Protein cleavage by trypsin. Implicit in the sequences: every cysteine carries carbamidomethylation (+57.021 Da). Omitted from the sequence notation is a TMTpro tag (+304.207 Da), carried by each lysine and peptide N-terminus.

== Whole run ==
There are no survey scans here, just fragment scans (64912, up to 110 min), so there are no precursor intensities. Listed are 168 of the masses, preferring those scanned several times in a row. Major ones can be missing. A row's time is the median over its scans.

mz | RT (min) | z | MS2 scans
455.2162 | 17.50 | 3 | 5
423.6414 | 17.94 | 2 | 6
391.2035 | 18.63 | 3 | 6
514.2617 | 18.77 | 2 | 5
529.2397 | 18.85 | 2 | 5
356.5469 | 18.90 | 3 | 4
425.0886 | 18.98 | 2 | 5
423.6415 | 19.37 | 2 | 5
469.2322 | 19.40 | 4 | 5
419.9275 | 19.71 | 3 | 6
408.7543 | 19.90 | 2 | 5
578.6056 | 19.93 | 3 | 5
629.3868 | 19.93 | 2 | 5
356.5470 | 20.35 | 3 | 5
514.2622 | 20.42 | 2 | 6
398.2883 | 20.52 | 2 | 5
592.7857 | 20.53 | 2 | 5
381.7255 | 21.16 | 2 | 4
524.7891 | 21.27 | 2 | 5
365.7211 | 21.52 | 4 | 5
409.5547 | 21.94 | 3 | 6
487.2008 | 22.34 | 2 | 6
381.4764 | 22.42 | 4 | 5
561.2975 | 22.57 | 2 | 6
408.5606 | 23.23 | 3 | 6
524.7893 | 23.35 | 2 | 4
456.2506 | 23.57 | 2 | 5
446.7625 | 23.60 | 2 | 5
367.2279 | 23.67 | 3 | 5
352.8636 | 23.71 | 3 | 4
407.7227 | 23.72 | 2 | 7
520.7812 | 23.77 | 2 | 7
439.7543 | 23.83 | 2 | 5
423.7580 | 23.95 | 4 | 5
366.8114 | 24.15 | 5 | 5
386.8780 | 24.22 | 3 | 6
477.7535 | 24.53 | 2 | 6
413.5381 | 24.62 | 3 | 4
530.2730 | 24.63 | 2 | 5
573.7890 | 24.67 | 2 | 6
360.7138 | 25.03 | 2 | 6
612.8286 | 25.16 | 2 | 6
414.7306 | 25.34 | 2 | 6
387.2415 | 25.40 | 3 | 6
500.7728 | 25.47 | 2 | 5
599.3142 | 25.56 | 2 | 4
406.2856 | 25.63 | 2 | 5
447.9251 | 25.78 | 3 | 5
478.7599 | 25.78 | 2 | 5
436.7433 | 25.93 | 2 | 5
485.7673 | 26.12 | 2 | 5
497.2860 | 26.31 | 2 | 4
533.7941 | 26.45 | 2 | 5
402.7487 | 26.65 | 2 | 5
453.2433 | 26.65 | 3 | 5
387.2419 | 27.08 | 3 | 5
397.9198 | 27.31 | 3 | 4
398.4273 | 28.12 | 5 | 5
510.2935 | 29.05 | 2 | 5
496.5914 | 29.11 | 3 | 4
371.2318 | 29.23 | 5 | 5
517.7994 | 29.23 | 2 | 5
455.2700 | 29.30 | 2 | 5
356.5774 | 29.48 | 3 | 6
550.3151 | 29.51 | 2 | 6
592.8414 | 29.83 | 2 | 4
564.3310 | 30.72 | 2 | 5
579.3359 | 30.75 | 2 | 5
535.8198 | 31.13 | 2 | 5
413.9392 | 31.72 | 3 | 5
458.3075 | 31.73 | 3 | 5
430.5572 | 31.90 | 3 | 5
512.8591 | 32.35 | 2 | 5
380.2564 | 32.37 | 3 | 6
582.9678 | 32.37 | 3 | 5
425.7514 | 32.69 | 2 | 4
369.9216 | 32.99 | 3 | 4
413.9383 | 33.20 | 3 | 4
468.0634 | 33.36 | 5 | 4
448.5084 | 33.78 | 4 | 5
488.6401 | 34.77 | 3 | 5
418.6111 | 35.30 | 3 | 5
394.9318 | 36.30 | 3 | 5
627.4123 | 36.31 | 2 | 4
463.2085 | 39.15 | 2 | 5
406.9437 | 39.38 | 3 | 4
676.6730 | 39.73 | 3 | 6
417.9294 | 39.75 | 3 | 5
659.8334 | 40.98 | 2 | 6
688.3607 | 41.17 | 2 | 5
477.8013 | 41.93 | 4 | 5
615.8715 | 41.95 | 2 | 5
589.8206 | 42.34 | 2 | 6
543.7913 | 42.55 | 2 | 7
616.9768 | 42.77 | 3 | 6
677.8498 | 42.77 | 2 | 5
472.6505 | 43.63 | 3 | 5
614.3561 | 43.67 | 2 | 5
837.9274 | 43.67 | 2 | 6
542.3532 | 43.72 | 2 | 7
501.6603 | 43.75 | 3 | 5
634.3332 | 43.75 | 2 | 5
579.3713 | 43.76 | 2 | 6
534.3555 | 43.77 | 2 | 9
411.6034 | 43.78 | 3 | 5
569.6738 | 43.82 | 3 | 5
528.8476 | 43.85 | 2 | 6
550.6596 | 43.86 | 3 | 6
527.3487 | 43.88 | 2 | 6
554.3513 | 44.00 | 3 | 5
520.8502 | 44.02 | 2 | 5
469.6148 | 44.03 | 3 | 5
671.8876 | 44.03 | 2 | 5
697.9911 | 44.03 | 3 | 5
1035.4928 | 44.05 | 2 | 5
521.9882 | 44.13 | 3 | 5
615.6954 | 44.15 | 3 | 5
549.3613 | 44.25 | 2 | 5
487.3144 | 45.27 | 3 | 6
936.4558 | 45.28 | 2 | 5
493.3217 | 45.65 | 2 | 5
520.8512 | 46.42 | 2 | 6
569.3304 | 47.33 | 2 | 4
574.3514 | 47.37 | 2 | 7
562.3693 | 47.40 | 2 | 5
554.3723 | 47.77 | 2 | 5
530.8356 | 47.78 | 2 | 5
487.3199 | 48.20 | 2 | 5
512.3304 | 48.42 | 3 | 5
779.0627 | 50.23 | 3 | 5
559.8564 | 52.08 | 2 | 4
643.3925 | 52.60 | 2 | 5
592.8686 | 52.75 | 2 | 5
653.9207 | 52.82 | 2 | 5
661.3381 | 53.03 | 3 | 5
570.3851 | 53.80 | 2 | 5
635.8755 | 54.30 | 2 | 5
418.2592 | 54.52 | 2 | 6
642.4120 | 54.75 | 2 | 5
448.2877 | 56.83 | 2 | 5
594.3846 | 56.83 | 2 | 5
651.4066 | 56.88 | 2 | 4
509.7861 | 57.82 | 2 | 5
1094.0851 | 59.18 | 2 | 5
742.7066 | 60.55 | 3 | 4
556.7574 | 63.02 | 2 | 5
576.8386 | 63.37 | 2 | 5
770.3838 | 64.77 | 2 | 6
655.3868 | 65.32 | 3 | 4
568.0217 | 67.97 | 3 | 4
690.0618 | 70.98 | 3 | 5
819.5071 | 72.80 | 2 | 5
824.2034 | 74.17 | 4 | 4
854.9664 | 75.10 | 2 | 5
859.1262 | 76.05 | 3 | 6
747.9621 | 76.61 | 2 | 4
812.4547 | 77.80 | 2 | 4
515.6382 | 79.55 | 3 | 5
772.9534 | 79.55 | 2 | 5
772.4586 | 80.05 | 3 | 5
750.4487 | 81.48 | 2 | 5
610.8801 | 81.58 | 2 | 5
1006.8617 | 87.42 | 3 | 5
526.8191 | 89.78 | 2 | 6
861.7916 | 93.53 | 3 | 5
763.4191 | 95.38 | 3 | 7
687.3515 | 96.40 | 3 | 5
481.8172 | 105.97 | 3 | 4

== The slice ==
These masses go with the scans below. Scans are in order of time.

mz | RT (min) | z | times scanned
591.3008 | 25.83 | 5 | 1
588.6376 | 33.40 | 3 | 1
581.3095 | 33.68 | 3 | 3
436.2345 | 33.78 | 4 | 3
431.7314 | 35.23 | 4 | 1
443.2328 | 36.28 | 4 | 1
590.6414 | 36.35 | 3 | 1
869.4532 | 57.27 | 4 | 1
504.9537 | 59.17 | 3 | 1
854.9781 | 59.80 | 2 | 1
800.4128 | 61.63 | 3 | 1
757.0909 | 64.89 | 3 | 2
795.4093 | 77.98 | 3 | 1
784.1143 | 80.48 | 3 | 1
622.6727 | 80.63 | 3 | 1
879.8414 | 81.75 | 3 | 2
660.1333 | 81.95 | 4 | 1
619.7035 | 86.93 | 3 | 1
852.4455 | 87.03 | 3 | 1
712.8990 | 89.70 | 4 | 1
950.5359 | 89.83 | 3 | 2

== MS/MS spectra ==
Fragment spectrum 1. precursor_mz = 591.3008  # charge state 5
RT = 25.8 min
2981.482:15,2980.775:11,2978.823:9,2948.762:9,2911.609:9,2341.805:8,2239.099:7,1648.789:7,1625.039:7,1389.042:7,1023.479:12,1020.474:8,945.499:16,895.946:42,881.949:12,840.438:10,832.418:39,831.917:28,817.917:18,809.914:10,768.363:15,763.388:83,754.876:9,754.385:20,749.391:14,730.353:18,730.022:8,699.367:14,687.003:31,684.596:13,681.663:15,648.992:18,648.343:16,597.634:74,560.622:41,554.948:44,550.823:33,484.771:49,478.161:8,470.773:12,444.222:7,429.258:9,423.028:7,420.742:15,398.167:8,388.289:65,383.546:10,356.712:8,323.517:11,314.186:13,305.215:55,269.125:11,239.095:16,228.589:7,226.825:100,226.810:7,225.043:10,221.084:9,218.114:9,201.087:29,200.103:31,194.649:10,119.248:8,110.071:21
What each peak is: 218.11 [y_2]; 356.71 [b_3++]; 420.74 [b_4++]; 484.77 [b_5++]; 323.52 [b_5+++]; 648.34 [b_8++]; 763.39 [b_10++]; 831.92 [b_11++]; 554.95 [b_11+++]; 895.95 [b_12++]; 597.63 [b_12+++]; 648.99 [b_14+++]; 687.00 [b_15+++]; 730.02 [b_16+++]; 768.36 [b_17+++]; 200.10 [y_2-H2O]; 201.09 [y_2-NH3]; 754.39 [b_10-H2O++]; 754.88 [b_10-NH3++]; 269.13 [int(PGN)]; 398.17 [int(PGNE)]; 945.50 [int(PGNEDK)]; 110.07 [H immonium]; 305.22 [intact tag]; 730.35 [b_16+++ M+1]; 832.42 [b_11++ M+1]
Proposed peptide: RHNQQPTETEHQPGNEDKQA - high

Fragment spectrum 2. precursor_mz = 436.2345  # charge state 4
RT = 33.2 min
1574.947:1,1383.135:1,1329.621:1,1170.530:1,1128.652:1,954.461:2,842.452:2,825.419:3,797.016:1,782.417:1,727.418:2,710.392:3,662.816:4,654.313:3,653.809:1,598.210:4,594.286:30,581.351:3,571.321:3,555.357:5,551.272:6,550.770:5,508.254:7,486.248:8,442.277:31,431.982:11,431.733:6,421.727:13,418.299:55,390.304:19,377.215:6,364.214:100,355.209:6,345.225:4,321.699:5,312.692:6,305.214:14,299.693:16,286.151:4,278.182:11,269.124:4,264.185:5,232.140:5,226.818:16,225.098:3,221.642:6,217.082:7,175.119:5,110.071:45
What each peak is: 175.12 [y_1]; 232.14 [y_2]; 345.23 [y_3]; 442.28 [y_4]; 221.64 [y_4++]; 299.69 [y_5++]; 727.42 [y_6]; 364.21 [y_6++]; 842.45 [y_7]; 421.73 [y_7++]; 486.25 [y_8++]; 550.77 [y_9++]; 594.29 [y_10++]; 662.82 [y_11++]; 418.30 [b_1]; 555.36 [b_2]; 278.18 [b_2++]; 321.70 [b_3++]; 508.25 [b_6++]; 581.35 [y_5-NH3]; 710.39 [y_6-NH3]; 355.21 [y_6-H2O++]; 825.42 [y_7-NH3]; 954.46 [y_8-NH3]; 1170.53 [y_10-NH3]; 653.81 [y_11-H2O++]; 312.69 [b_3-H2O++]; 377.22 [b_4-H2O++]; 390.30 [a_1]; 431.73 [prec-H2O++++]; 431.98 [prec-NH3++++]; 217.08 [int(SE)]; 225.10 [int(HS)]; 286.15 [int(ER)]; 110.07 [H immonium]; 305.21 [intact tag]; 551.27 [y_9++ M+1]
Proposed peptide: IHSEEDERPIGR - high

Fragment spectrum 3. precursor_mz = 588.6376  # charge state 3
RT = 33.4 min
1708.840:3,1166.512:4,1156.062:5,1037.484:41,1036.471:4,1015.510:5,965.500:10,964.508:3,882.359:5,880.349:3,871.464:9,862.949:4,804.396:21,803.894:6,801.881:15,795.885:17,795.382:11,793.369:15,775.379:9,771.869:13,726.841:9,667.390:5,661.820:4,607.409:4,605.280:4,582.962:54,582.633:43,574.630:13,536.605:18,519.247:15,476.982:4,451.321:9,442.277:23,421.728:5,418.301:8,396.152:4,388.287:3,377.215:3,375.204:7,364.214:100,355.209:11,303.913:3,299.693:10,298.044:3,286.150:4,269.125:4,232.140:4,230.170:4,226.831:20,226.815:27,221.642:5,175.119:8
Relative to scan 2, this peptide measures about 21.98 Da heavier. The peaks in common include that scan's b_1, y_1, y_2, y_4, y_4++, y_5++, y_6++ and y_7++. Shifted by that mass, divided by the ion's charge: that scan's b_6++ to 519.25, y_10++ to 605.28.
What each peak is: 175.12 [y_1]; 232.14 [y_2]; 442.28 [y_4]; 221.64 [y_4++]; 299.69 [y_5++]; 364.21 [y_6++]; 421.73 [y_7++]; 605.28 [y_10++]; 418.30 [b_1]; 1037.48 [b_6]; 519.25 [b_6++]; 1166.51 [b_7]; 661.82 [b_8++]; 355.21 [y_6-H2O++]; 582.63 [prec-H2O+++]; 582.96 [prec-NH3+++]; 286.15 [int(ER)]
Proposed peptide: IHSEEDERPIGR + a sodium ion in place of a proton (+21.982 Da) (site open) - fairly high

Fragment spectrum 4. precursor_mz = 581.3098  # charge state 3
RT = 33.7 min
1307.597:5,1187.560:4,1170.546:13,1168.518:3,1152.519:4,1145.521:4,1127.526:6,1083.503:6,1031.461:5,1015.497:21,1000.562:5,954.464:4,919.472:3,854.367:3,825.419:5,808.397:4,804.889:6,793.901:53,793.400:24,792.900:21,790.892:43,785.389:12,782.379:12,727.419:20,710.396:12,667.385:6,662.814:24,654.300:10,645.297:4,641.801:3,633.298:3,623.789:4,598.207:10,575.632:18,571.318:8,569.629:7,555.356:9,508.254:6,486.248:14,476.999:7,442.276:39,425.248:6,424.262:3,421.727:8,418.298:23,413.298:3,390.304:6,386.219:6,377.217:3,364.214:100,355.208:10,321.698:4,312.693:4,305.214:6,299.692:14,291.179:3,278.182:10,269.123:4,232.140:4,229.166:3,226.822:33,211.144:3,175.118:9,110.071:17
Same neutral mass as scan 2, in a different charge state and at about the same time. The peaks in common include scan 2's y_2, y_4, y_5++, y_6, y_6++, y_7++, y_8++ and y_11++.
What each peak is: 175.12 [y_1]; 232.14 [y_2]; 442.28 [y_4]; 299.69 [y_5++]; 727.42 [y_6]; 364.21 [y_6++]; 421.73 [y_7++]; 486.25 [y_8++]; 1187.56 [y_10]; 662.81 [y_11++]; 418.30 [b_1]; 555.36 [b_2]; 278.18 [b_2++]; 321.70 [b_3++]; 386.22 [b_4++]; 1015.50 [b_6]; 508.25 [b_6++]; 425.25 [y_4-NH3]; 291.18 [y_5-NH3++]; 710.40 [y_6-NH3]; 355.21 [y_6-H2O++]; 825.42 [y_7-NH3]; 954.46 [y_8-NH3]; 1083.50 [y_9-NH3]; 1170.55 [y_10-NH3]; 1307.60 [y_11-NH3]; 654.30 [y_11-NH3++]; 312.69 [b_3-H2O++]; 377.22 [b_4-H2O++]; 390.30 [a_1]; 575.63 [prec-NH3+++]; 211.14 [int(PI)]; 110.07 [H immonium]; 305.21 [intact tag]
Proposed peptide: IHSEEDERPIGR - high

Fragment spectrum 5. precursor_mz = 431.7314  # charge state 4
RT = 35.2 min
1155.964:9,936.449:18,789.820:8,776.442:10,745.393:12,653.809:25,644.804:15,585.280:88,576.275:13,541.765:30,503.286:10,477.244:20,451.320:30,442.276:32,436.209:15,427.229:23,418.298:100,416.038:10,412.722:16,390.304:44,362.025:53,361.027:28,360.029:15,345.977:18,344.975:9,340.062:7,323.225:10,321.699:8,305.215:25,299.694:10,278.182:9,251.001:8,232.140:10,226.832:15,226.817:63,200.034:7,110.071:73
Relative to scan 4, this peptide measures about 18.01 Da lighter. Shared peaks include scan 4's b_1, b_2++, b_3++, y_2, y_4 and y_5++. Shifted by that mass, divided by the ion's charge: scan 4's y_7++ to 412.72, y_8++ to 477.24, y_11++ to 653.81.
What each peak is: 232.14 [y_2]; 442.28 [y_4]; 299.69 [y_5++]; 412.72 [y_7++]; 477.24 [y_8++]; 541.77 [y_9++]; 585.28 [y_10++]; 653.81 [y_11++]; 436.21 [y_11+++]; 418.30 [b_1]; 278.18 [b_2++]; 321.70 [b_3++]; 936.45 [y_8-NH3]; 576.28 [y_10-H2O++]; 644.80 [y_11-H2O++]; 390.30 [a_1]; 427.23 [prec-H2O++++]; 110.07 [H immonium]; 305.22 [intact tag]
Proposed peptide: IHSEED[Dehydrated]ERPIGR - low / IHSEEDE[Dehydrated]RPIGR - very low
Positional isomers that this scan does not fully resolve.

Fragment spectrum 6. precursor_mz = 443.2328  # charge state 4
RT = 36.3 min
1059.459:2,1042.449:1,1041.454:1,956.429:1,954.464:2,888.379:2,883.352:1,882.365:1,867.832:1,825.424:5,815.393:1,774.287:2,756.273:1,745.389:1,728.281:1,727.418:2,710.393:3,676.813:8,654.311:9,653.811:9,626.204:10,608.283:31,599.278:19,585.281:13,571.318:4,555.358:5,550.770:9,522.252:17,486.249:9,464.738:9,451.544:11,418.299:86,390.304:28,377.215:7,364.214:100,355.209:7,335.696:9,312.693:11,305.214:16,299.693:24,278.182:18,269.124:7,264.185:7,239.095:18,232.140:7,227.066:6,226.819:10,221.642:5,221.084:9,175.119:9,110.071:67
Against scan 2, this peptide measures about 27.99 Da heavier. The peaks in common include that scan's y_1, y_2, y_4++, y_5++, y_6, y_6++, y_8++ and y_9++. Shifted by that mass, divided by the ion's charge: scan 2's b_3++ to 335.70, b_6++ to 522.25, y_10++ to 608.28, y_11++ to 676.81.
What each peak is: 175.12 [y_1]; 232.14 [y_2]; 221.64 [y_4++]; 299.69 [y_5++]; 727.42 [y_6]; 364.21 [y_6++]; 486.25 [y_8++]; 550.77 [y_9++]; 608.28 [y_10++]; 676.81 [y_11++]; 451.54 [y_11+++]; 418.30 [b_1]; 555.36 [b_2]; 278.18 [b_2++]; 335.70 [b_3++]; 464.74 [b_5++]; 522.25 [b_6++]; 710.39 [y_6-NH3]; 355.21 [y_6-H2O++]; 825.42 [y_7-NH3]; 954.46 [y_8-NH3]; 599.28 [y_10-H2O++]; 390.30 [a_1]; 110.07 [H immonium]; 305.21 [intact tag]
Proposed peptide: IHS[Formyl]EEDERPIGR - fairly high

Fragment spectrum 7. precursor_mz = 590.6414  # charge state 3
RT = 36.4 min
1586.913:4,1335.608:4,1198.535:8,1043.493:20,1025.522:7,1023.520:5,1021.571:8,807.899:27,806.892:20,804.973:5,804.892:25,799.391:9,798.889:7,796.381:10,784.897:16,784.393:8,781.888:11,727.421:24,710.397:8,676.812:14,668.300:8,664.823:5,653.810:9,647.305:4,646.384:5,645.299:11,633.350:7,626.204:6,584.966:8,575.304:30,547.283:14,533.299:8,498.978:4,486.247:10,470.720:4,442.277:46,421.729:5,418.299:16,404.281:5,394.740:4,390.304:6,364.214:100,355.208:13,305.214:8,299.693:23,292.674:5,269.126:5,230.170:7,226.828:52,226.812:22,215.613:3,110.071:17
Same neutral mass as scan 6, at another charge and at about the same time. Recurring here: that scan's b_1, y_5++, y_6, y_6++, y_8++ and y_11++.
What each peak is: 442.28 [y_4]; 299.69 [y_5++]; 727.42 [y_6]; 364.21 [y_6++]; 421.73 [y_7++]; 486.25 [y_8++]; 676.81 [y_11++]; 418.30 [b_1]; 1043.49 [b_6]; 664.82 [b_8++]; 710.40 [y_6-NH3]; 355.21 [y_6-H2O++]; 1198.54 [y_10-NH3]; 668.30 [y_11-NH3++]; 390.30 [a_1]; 584.97 [prec-NH3+++]; 110.07 [H immonium]; 305.21 [intact tag]
Proposed peptide: IHS[Formyl]EEDERPIGR - fairly high

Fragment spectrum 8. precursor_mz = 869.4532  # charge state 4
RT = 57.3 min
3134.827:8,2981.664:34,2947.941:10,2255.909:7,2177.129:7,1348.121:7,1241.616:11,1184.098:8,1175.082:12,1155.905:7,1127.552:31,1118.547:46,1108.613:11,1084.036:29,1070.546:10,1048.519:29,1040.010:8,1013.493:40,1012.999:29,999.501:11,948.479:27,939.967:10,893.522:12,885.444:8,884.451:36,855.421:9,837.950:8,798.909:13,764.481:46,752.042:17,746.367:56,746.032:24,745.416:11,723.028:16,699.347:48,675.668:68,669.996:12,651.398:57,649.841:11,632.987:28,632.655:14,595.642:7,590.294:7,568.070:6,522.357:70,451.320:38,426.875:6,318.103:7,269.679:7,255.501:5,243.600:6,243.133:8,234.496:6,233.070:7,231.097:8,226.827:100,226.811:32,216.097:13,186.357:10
What each peak is: 451.32 [y_1]; 522.36 [y_2]; 651.40 [y_3]; 764.48 [y_4]; 893.52 [y_5]; 1108.61 [y_7]; 2177.13 [y_18]; 649.84 [b_9++]; 884.45 [b_14++]; 948.48 [b_15++]; 632.66 [b_15+++]; 1013.00 [b_16++]; 675.67 [b_16+++]; 1048.52 [b_17++]; 699.35 [b_17+++]; 1084.04 [b_18++]; 723.03 [b_18+++]; 1127.55 [b_19++]; 752.04 [b_19+++]; 1184.10 [b_20++]; 939.97 [b_15-NH3++]; 1040.01 [b_17-NH3++]; 1118.55 [b_19-H2O++]; 1175.08 [b_20-H2O++]; 216.10 [int(NT)]; 231.10 [int(ET)]; 243.13 [int(EL)]; 632.99 [b_15+++ M+1]; 1013.49 [b_16++ M+1]
Proposed peptide: TQGEGHEVRPAETAQEAASINTELEAK - high

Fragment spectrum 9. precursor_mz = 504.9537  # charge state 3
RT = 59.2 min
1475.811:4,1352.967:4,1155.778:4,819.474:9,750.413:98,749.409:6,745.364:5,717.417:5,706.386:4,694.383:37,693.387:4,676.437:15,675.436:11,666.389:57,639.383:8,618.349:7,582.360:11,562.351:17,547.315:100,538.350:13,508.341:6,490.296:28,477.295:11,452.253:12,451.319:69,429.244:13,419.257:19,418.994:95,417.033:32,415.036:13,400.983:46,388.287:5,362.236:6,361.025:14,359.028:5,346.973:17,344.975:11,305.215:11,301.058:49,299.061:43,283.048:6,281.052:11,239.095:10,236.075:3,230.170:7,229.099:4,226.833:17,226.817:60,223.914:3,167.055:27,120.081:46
What each peak is: no assignments
Proposed peptide: unassigned

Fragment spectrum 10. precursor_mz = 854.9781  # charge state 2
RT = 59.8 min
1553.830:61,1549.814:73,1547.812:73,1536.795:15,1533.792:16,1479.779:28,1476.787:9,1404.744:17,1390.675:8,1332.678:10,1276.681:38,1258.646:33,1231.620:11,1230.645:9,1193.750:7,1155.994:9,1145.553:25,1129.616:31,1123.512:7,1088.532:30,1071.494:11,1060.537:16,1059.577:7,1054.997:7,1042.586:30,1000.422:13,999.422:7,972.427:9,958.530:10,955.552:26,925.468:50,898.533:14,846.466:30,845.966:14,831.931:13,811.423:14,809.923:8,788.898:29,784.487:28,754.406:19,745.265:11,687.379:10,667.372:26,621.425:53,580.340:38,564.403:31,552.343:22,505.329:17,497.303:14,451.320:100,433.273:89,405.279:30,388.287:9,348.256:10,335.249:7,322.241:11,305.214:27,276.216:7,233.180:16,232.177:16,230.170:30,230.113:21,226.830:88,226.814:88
What each peak is: 451.32 [y_1]; 564.40 [y_2]; 621.43 [y_3]; 784.49 [y_4]; 898.53 [y_5]; 955.55 [y_6]; 1042.59 [y_7]; 1129.62 [y_8]; 1276.68 [y_9]; 433.27 [b_1]; 580.34 [b_2]; 667.37 [b_3]; 754.41 [b_4]; 811.42 [b_5]; 925.47 [b_6]; 1088.53 [b_7]; 1145.55 [b_8]; 1258.65 [b_9]; 405.28 [a_1]; 552.34 [a_2]; 1060.54 [a_7]; 1230.65 [a_9]; 845.97 [prec-H2O++]; 846.47 [prec-NH3++]; 305.21 [intact tag]
Proposed peptide: QFSSGNYGLK - high

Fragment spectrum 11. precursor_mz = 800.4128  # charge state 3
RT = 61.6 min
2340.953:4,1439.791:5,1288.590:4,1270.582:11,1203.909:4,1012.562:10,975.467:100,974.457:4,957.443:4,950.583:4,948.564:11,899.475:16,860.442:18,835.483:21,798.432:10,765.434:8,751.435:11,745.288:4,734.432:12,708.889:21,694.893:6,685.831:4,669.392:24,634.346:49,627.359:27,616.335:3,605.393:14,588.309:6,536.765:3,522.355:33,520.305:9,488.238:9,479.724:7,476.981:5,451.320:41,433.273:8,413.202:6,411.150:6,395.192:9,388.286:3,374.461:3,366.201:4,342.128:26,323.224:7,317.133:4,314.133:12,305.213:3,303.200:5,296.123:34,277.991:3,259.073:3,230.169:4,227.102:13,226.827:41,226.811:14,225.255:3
What each peak is: 451.32 [y_1]; 522.36 [y_2]; 669.39 [y_3]; 798.43 [y_4]; 899.48 [y_5]; 1012.56 [y_6]; 433.27 [b_1]; 520.31 [b_2]; 634.35 [b_3]; 860.44 [b_5]; 975.47 [b_6]; 1288.59 [b_9]; 605.39 [y_3-CH4SO]; 734.43 [y_4-CH4SO]; 835.48 [y_5-CH4SO]; 948.56 [y_6-CH4SO]; 616.34 [b_3-H2O]; 957.44 [b_6-H2O]; 1270.58 [b_9-H2O]; 227.10 [int(PE)]; 296.12 [int(PES-H2O)]; 314.13 [int(PES)]; 342.13 [int(PED)]; 413.20 [int(PESV)]; 305.21 [intact tag]
Proposed peptide: QSNPEDPESVLTEM[Oxidation]AK - high

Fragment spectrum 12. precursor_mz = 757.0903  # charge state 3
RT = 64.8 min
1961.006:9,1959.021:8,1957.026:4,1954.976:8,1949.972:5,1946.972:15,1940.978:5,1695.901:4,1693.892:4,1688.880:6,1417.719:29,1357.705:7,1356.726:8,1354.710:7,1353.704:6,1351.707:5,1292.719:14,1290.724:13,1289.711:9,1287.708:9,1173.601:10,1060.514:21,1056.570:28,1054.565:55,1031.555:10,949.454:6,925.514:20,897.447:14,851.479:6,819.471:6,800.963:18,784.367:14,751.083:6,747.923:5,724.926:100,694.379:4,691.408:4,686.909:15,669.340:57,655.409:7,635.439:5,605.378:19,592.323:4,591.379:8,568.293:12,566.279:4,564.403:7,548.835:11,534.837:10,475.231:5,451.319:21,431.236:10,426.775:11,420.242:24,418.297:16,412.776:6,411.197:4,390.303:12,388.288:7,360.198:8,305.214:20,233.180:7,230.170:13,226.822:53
What each peak is: 360.20 [y_4]; 431.24 [y_5]; 568.29 [y_6]; 669.34 [y_7]; 784.37 [y_8]; 897.45 [y_9]; 1060.51 [y_10]; 1173.60 [y_11]; 1417.72 [y_13]; 925.51 [y_14++]; 420.24 [b_1]; 426.78 [b_2++]; 548.84 [b_4++]; 605.38 [b_5++]; 686.91 [b_6++]; 800.96 [b_8++]; 851.48 [b_9++]; 751.08 [prec-H2O+++]; 305.21 [intact tag]
Proposed peptide: DKPFLYLDTHAGAGR - high

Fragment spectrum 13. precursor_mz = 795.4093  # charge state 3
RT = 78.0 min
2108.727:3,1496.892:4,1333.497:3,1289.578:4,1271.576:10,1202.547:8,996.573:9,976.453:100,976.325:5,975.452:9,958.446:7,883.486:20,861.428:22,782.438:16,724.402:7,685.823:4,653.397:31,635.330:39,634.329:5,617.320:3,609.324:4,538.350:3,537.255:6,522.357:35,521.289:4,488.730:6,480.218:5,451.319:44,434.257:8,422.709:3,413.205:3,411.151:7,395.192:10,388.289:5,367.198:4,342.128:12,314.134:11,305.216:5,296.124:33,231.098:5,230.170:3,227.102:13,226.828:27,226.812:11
What each peak is: 451.32 [y_1]; 522.36 [y_2]; 653.40 [y_3]; 782.44 [y_4]; 883.49 [y_5]; 996.57 [y_6]; 434.26 [b_1]; 521.29 [b_2]; 635.33 [b_3]; 861.43 [b_5]; 976.45 [b_6]; 1202.55 [b_8]; 1289.58 [b_9]; 617.32 [b_3-H2O]; 958.45 [b_6-H2O]; 1271.58 [b_9-H2O]; 227.10 [int(PE)]; 231.10 [int(TE)]; 296.12 [int(PES-H2O)]; 314.13 [int(PES)]; 342.13 [int(PED)]; 413.21 [int(PESV)]; 305.22 [intact tag]
Proposed peptide: Q[Deamidated]SNPEDPESVLTEMAK - high

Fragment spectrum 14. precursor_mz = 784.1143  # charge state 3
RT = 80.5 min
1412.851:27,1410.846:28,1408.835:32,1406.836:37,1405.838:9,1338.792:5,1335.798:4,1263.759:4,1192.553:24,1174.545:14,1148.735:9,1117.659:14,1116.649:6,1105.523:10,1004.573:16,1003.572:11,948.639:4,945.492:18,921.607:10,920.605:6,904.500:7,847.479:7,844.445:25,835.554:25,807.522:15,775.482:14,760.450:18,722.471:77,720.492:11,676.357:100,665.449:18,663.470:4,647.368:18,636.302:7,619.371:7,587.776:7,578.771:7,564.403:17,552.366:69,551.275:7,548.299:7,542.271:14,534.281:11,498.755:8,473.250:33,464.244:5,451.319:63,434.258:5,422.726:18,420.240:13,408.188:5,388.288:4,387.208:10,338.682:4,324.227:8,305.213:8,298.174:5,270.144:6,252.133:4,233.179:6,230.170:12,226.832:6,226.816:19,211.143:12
What each peak is: 451.32 [y_1]; 552.37 [y_2]; 665.45 [y_3]; 722.47 [y_4]; 835.55 [y_5]; 948.64 [y_6]; 1405.84 [y_10]; 434.26 [b_1]; 548.30 [b_3]; 676.36 [b_4]; 844.45 [b_6]; 945.49 [b_7]; 1105.52 [b_8]; 1192.55 [b_9]; 324.23 [y_3-H2O++]; 1174.55 [b_9-H2O]; 211.14 [int(PL)]; 252.13 [int(PAT-H2O)]; 270.14 [int(PAT)]; 298.17 [int(SPL)]; 305.21 [intact tag]
Proposed peptide: EGGQPATCSPLLLGITK - high
Probable second peptide in the scan: DNLLSGVLK (2+), giving 534.28 [b_2]; 564.40 [y_2]; 647.37 [b_3]; 663.47 [y_3]; 720.49 [y_4]; 760.45 [b_4]; 807.52 [y_5]; 847.48 [b_5]; 904.50 [b_6]; 920.61 [y_6]; 1003.57 [b_7]; 1116.65 [b_8]

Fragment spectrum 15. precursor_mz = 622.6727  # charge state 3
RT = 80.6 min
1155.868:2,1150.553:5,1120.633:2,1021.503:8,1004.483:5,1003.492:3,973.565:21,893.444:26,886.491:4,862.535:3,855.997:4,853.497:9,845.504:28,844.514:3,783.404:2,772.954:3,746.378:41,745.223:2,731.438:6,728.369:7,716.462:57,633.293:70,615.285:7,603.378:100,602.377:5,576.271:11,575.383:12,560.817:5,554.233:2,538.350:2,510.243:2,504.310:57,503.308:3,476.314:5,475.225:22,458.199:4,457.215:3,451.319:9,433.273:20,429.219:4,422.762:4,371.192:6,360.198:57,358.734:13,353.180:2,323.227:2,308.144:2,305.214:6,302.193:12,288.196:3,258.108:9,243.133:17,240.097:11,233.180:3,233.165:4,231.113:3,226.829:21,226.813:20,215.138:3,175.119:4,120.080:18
What each peak is: 175.12 [y_1]; 360.20 [y_3]; 475.23 [y_4]; 576.27 [y_5]; 633.29 [y_6]; 746.38 [y_7]; 893.44 [y_8]; 1021.50 [y_9]; 1150.55 [y_10]; 433.27 [b_1]; 504.31 [b_2]; 603.38 [b_3]; 716.46 [b_4]; 845.50 [b_5]; 973.57 [b_6]; 1120.63 [b_7]; 457.22 [y_4-H2O]; 458.20 [y_4-NH3]; 615.29 [y_6-H2O]; 308.14 [y_6-H2O++]; 728.37 [y_7-H2O]; 1003.49 [y_9-H2O]; 1004.48 [y_9-NH3]; 476.31 [a_2]; 575.38 [a_3]; 215.14 [int(LE-CO)]; 240.10 [int(EQ-H2O)]; 243.13 [int(LE)]; 258.11 [int(EQ)]; 353.18 [int(LEQ-H2O)]; 371.19 [int(LEQ)]; 120.08 [F immonium]; 305.21 [intact tag]
Proposed peptide: QAVLEQFLGTN[Deamidated]GQR - high

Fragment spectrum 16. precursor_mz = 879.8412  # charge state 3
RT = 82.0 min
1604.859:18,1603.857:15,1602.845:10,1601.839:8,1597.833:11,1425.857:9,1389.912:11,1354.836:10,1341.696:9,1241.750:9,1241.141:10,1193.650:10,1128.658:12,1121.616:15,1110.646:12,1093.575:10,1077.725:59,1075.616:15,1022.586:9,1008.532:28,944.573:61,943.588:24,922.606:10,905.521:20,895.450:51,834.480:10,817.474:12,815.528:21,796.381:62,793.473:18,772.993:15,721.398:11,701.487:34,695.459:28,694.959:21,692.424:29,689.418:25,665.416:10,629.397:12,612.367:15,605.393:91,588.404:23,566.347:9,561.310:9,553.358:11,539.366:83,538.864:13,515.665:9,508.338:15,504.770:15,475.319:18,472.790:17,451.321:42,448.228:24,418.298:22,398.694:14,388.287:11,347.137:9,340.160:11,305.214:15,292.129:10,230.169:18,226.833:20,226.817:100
What each peak is: 451.32 [y_1]; 508.34 [y_2]; 605.39 [y_3]; 692.42 [y_4]; 793.47 [y_5]; 475.32 [b_2]; 588.40 [b_3]; 701.49 [b_4]; 815.53 [b_5]; 944.57 [b_6]; 1128.66 [b_8]; 1241.75 [b_9]; 1354.84 [b_10]; 1425.86 [b_11]; 1110.65 [b_8-H2O]; 305.21 [intact tag]
Proposed peptide: GIILNEPSLIAYQQTSPGK - high

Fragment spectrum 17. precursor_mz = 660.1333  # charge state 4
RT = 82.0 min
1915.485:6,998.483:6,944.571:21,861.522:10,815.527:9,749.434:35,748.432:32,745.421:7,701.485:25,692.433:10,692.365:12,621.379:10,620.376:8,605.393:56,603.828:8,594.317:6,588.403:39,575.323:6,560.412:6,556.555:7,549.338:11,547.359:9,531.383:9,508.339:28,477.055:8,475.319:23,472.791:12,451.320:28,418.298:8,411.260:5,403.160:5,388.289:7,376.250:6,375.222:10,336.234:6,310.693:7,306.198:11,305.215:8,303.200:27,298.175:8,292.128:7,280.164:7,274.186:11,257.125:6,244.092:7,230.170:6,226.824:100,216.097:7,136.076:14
The same neutral mass as scan 16, at another charge and at about the same time. The peaks in common include scan 16's b_2, b_3, b_4, b_5, b_6, y_1, y_2 and y_3.
What each peak is: 451.32 [y_1]; 508.34 [y_2]; 605.39 [y_3]; 303.20 [y_3++]; 475.32 [b_2]; 588.40 [b_3]; 701.49 [b_4]; 815.53 [b_5]; 944.57 [b_6]; 560.41 [a_3]; 280.16 [int(PSL-H2O)]; 298.18 [int(PSL)]; 411.26 [int(PSLI)]; 136.08 [Y immonium]; 305.22 [intact tag]
Proposed peptide: GIILNEPSLIAYQQTSPGK - high

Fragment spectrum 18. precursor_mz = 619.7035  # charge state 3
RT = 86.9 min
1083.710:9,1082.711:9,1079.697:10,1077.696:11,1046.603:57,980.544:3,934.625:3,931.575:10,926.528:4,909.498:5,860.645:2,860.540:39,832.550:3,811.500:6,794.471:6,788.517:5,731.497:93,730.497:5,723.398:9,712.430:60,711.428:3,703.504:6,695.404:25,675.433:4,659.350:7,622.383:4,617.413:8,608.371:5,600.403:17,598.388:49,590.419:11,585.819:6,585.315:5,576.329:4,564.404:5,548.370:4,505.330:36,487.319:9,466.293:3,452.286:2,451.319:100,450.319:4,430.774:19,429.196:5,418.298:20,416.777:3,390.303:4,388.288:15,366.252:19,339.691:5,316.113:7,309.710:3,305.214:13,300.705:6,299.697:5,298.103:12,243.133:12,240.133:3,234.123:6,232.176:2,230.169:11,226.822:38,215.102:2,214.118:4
What each peak is: 451.32 [y_1]; 598.39 [y_2]; 299.70 [y_2++]; 712.43 [y_3]; 811.50 [y_4]; 926.53 [y_5]; 418.30 [b_1]; 505.33 [b_2]; 731.50 [b_4]; 860.54 [b_5]; 931.58 [b_6]; 1046.60 [b_7]; 695.40 [y_3-NH3]; 794.47 [y_4-NH3]; 909.50 [y_5-NH3]; 980.54 [y_6-NH3]; 487.32 [b_2-H2O]; 600.40 [b_3-H2O]; 390.30 [a_1]; 590.42 [a_3]; 703.50 [a_4]; 832.55 [a_5]; 214.12 [int(VN)]; 215.10 [int(DV)]; 243.13 [int(LE)]; 298.10 [int(EAD-H2O)]; 316.11 [int(EAD)]; 429.20 [int(LEAD)]; 305.21 [intact tag]
Proposed peptide: LSLLEADVNFK - high

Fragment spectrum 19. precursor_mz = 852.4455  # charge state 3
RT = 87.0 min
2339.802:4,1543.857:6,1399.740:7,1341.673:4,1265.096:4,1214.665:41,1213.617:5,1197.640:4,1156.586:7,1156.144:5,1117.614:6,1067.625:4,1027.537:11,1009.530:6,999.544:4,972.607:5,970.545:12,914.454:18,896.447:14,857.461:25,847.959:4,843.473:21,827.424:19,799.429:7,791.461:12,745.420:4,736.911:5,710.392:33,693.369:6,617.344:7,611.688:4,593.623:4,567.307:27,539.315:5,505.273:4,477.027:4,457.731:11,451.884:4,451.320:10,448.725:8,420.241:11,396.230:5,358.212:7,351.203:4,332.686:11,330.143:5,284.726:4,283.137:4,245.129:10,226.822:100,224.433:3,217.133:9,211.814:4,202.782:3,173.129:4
What each peak is: 710.39 [y_6]; 857.46 [y_7]; 970.55 [y_8]; 1117.61 [y_9]; 1214.67 [y_10]; 1399.74 [y_12]; 420.24 [b_1]; 567.31 [b_2]; 827.42 [b_4]; 914.45 [b_5]; 1027.54 [b_6]; 1156.59 [b_7]; 1213.62 [b_8]; 1341.67 [b_9]; 693.37 [y_6-NH3]; 1197.64 [y_10-NH3]; 896.45 [b_5-H2O]; 1009.53 [b_6-H2O]; 539.32 [a_2]; 799.43 [a_4]; 999.54 [a_6]; 217.13 [int(FP-CO)]; 245.13 [int(FP)]; 358.21 [int(PFI)]
Proposed peptide: DFPYSLEGQPFIFPTIHSR - high

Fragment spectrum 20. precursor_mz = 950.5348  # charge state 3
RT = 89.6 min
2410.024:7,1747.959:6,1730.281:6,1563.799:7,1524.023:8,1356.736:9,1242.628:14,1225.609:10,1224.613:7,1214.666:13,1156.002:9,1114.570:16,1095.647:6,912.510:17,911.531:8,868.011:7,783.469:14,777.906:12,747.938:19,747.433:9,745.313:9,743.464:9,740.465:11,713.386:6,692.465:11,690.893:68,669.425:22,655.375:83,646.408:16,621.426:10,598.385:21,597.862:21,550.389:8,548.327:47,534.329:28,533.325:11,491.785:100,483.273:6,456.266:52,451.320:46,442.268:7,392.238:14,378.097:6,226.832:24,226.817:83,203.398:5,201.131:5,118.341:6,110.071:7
What each peak is: 451.32 [y_1]; 598.39 [y_2]; 669.43 [y_3]; 740.47 [y_4]; 912.51 [y_6]; 1114.57 [y_8]; 1242.63 [y_9]; 533.33 [b_2]; 646.41 [b_3]; 783.47 [b_4]; 392.24 [b_4++]; 911.53 [b_5]; 456.27 [b_5++]; 491.79 [b_6++]; 1095.65 [b_7]; 548.33 [b_7++]; 597.86 [b_8++]; 655.38 [b_9++]; 690.89 [b_10++]; 747.43 [b_11++]; 868.01 [b_13++]; 1224.61 [y_9-H2O]; 1225.61 [y_9-NH3]; 483.27 [b_6-NH3++]; 442.27 [int(IIQS)]; 110.07 [H immonium]; 534.33 [b_2 M+1]; 747.94 [b_11++ M+1]
Proposed peptide: LDLHQAIVDAIIQSDGDAAFK isolated at M+1 - fairly high

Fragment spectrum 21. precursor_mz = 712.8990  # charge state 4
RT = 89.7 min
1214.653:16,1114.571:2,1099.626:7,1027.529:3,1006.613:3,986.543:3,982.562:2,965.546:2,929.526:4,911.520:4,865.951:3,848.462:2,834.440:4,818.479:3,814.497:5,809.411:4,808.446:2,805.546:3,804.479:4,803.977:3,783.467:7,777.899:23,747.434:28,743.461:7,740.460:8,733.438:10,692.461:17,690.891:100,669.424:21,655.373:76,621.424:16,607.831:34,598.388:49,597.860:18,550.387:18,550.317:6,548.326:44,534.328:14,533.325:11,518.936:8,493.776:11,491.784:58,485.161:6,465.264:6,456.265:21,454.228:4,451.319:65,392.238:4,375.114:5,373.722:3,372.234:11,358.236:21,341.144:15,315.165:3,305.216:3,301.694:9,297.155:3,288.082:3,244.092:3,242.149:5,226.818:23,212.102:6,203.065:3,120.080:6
What each peak is: 451.32 [y_1]; 598.39 [y_2]; 669.42 [y_3]; 740.46 [y_4]; 1027.53 [y_7]; 1114.57 [y_8]; 533.33 [b_2]; 783.47 [b_4]; 392.24 [b_4++]; 911.52 [b_5]; 456.27 [b_5++]; 982.56 [b_6]; 491.78 [b_6++]; 548.33 [b_7++]; 597.86 [b_8++]; 655.37 [b_9++]; 690.89 [b_10++]; 747.43 [b_11++]; 803.98 [b_12++]; 203.07 [int(SD)]; 242.15 [int(IQ)]; 244.09 [int(GDA)]; 288.08 [int(DGD)]; 375.11 [int(SDGD)]; 120.08 [F immonium]; 305.22 [intact tag]; 804.48 [b_12++ M+1]
Proposed peptide: LDLHQAIVDAIIQSDGDAAFK - high

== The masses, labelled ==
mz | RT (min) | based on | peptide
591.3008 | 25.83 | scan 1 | RHNQQPTETEHQPGNEDKQA
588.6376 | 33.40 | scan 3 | IHSEEDERPIGR, carrying a sodium ion in place of a proton (+21.982 Da) at an undetermined site
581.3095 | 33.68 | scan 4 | IHSEEDERPIGR
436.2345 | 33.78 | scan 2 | IHSEEDERPIGR
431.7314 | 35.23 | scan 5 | IHSEED[Dehydrated]ERPIGR (site uncertain)
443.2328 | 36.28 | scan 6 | IHS[Formyl]EEDERPIGR
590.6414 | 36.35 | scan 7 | IHS[Formyl]EEDERPIGR
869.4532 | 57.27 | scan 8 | TQGEGHEVRPAETAQEAASINTELEAK
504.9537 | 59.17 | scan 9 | unknown
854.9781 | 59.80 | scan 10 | QFSSGNYGLK
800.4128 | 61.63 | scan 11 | QSNPEDPESVLTEM[Oxidation]AK
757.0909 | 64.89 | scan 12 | DKPFLYLDTHAGAGR
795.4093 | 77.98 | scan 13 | Q[Deamidated]SNPEDPESVLTEMAK
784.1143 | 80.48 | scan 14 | EGGQPATCSPLLLGITK
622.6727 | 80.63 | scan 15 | QAVLEQFLGTN[Deamidated]GQR
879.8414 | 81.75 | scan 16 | GIILNEPSLIAYQQTSPGK
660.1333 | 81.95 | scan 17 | GIILNEPSLIAYQQTSPGK
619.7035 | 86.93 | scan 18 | LSLLEADVNFK
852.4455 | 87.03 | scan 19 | DFPYSLEGQPFIFPTIHSR
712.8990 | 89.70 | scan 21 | LDLHQAIVDAIIQSDGDAAFK
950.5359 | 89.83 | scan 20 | LDLHQAIVDAIIQSDGDAAFK isolated at M+1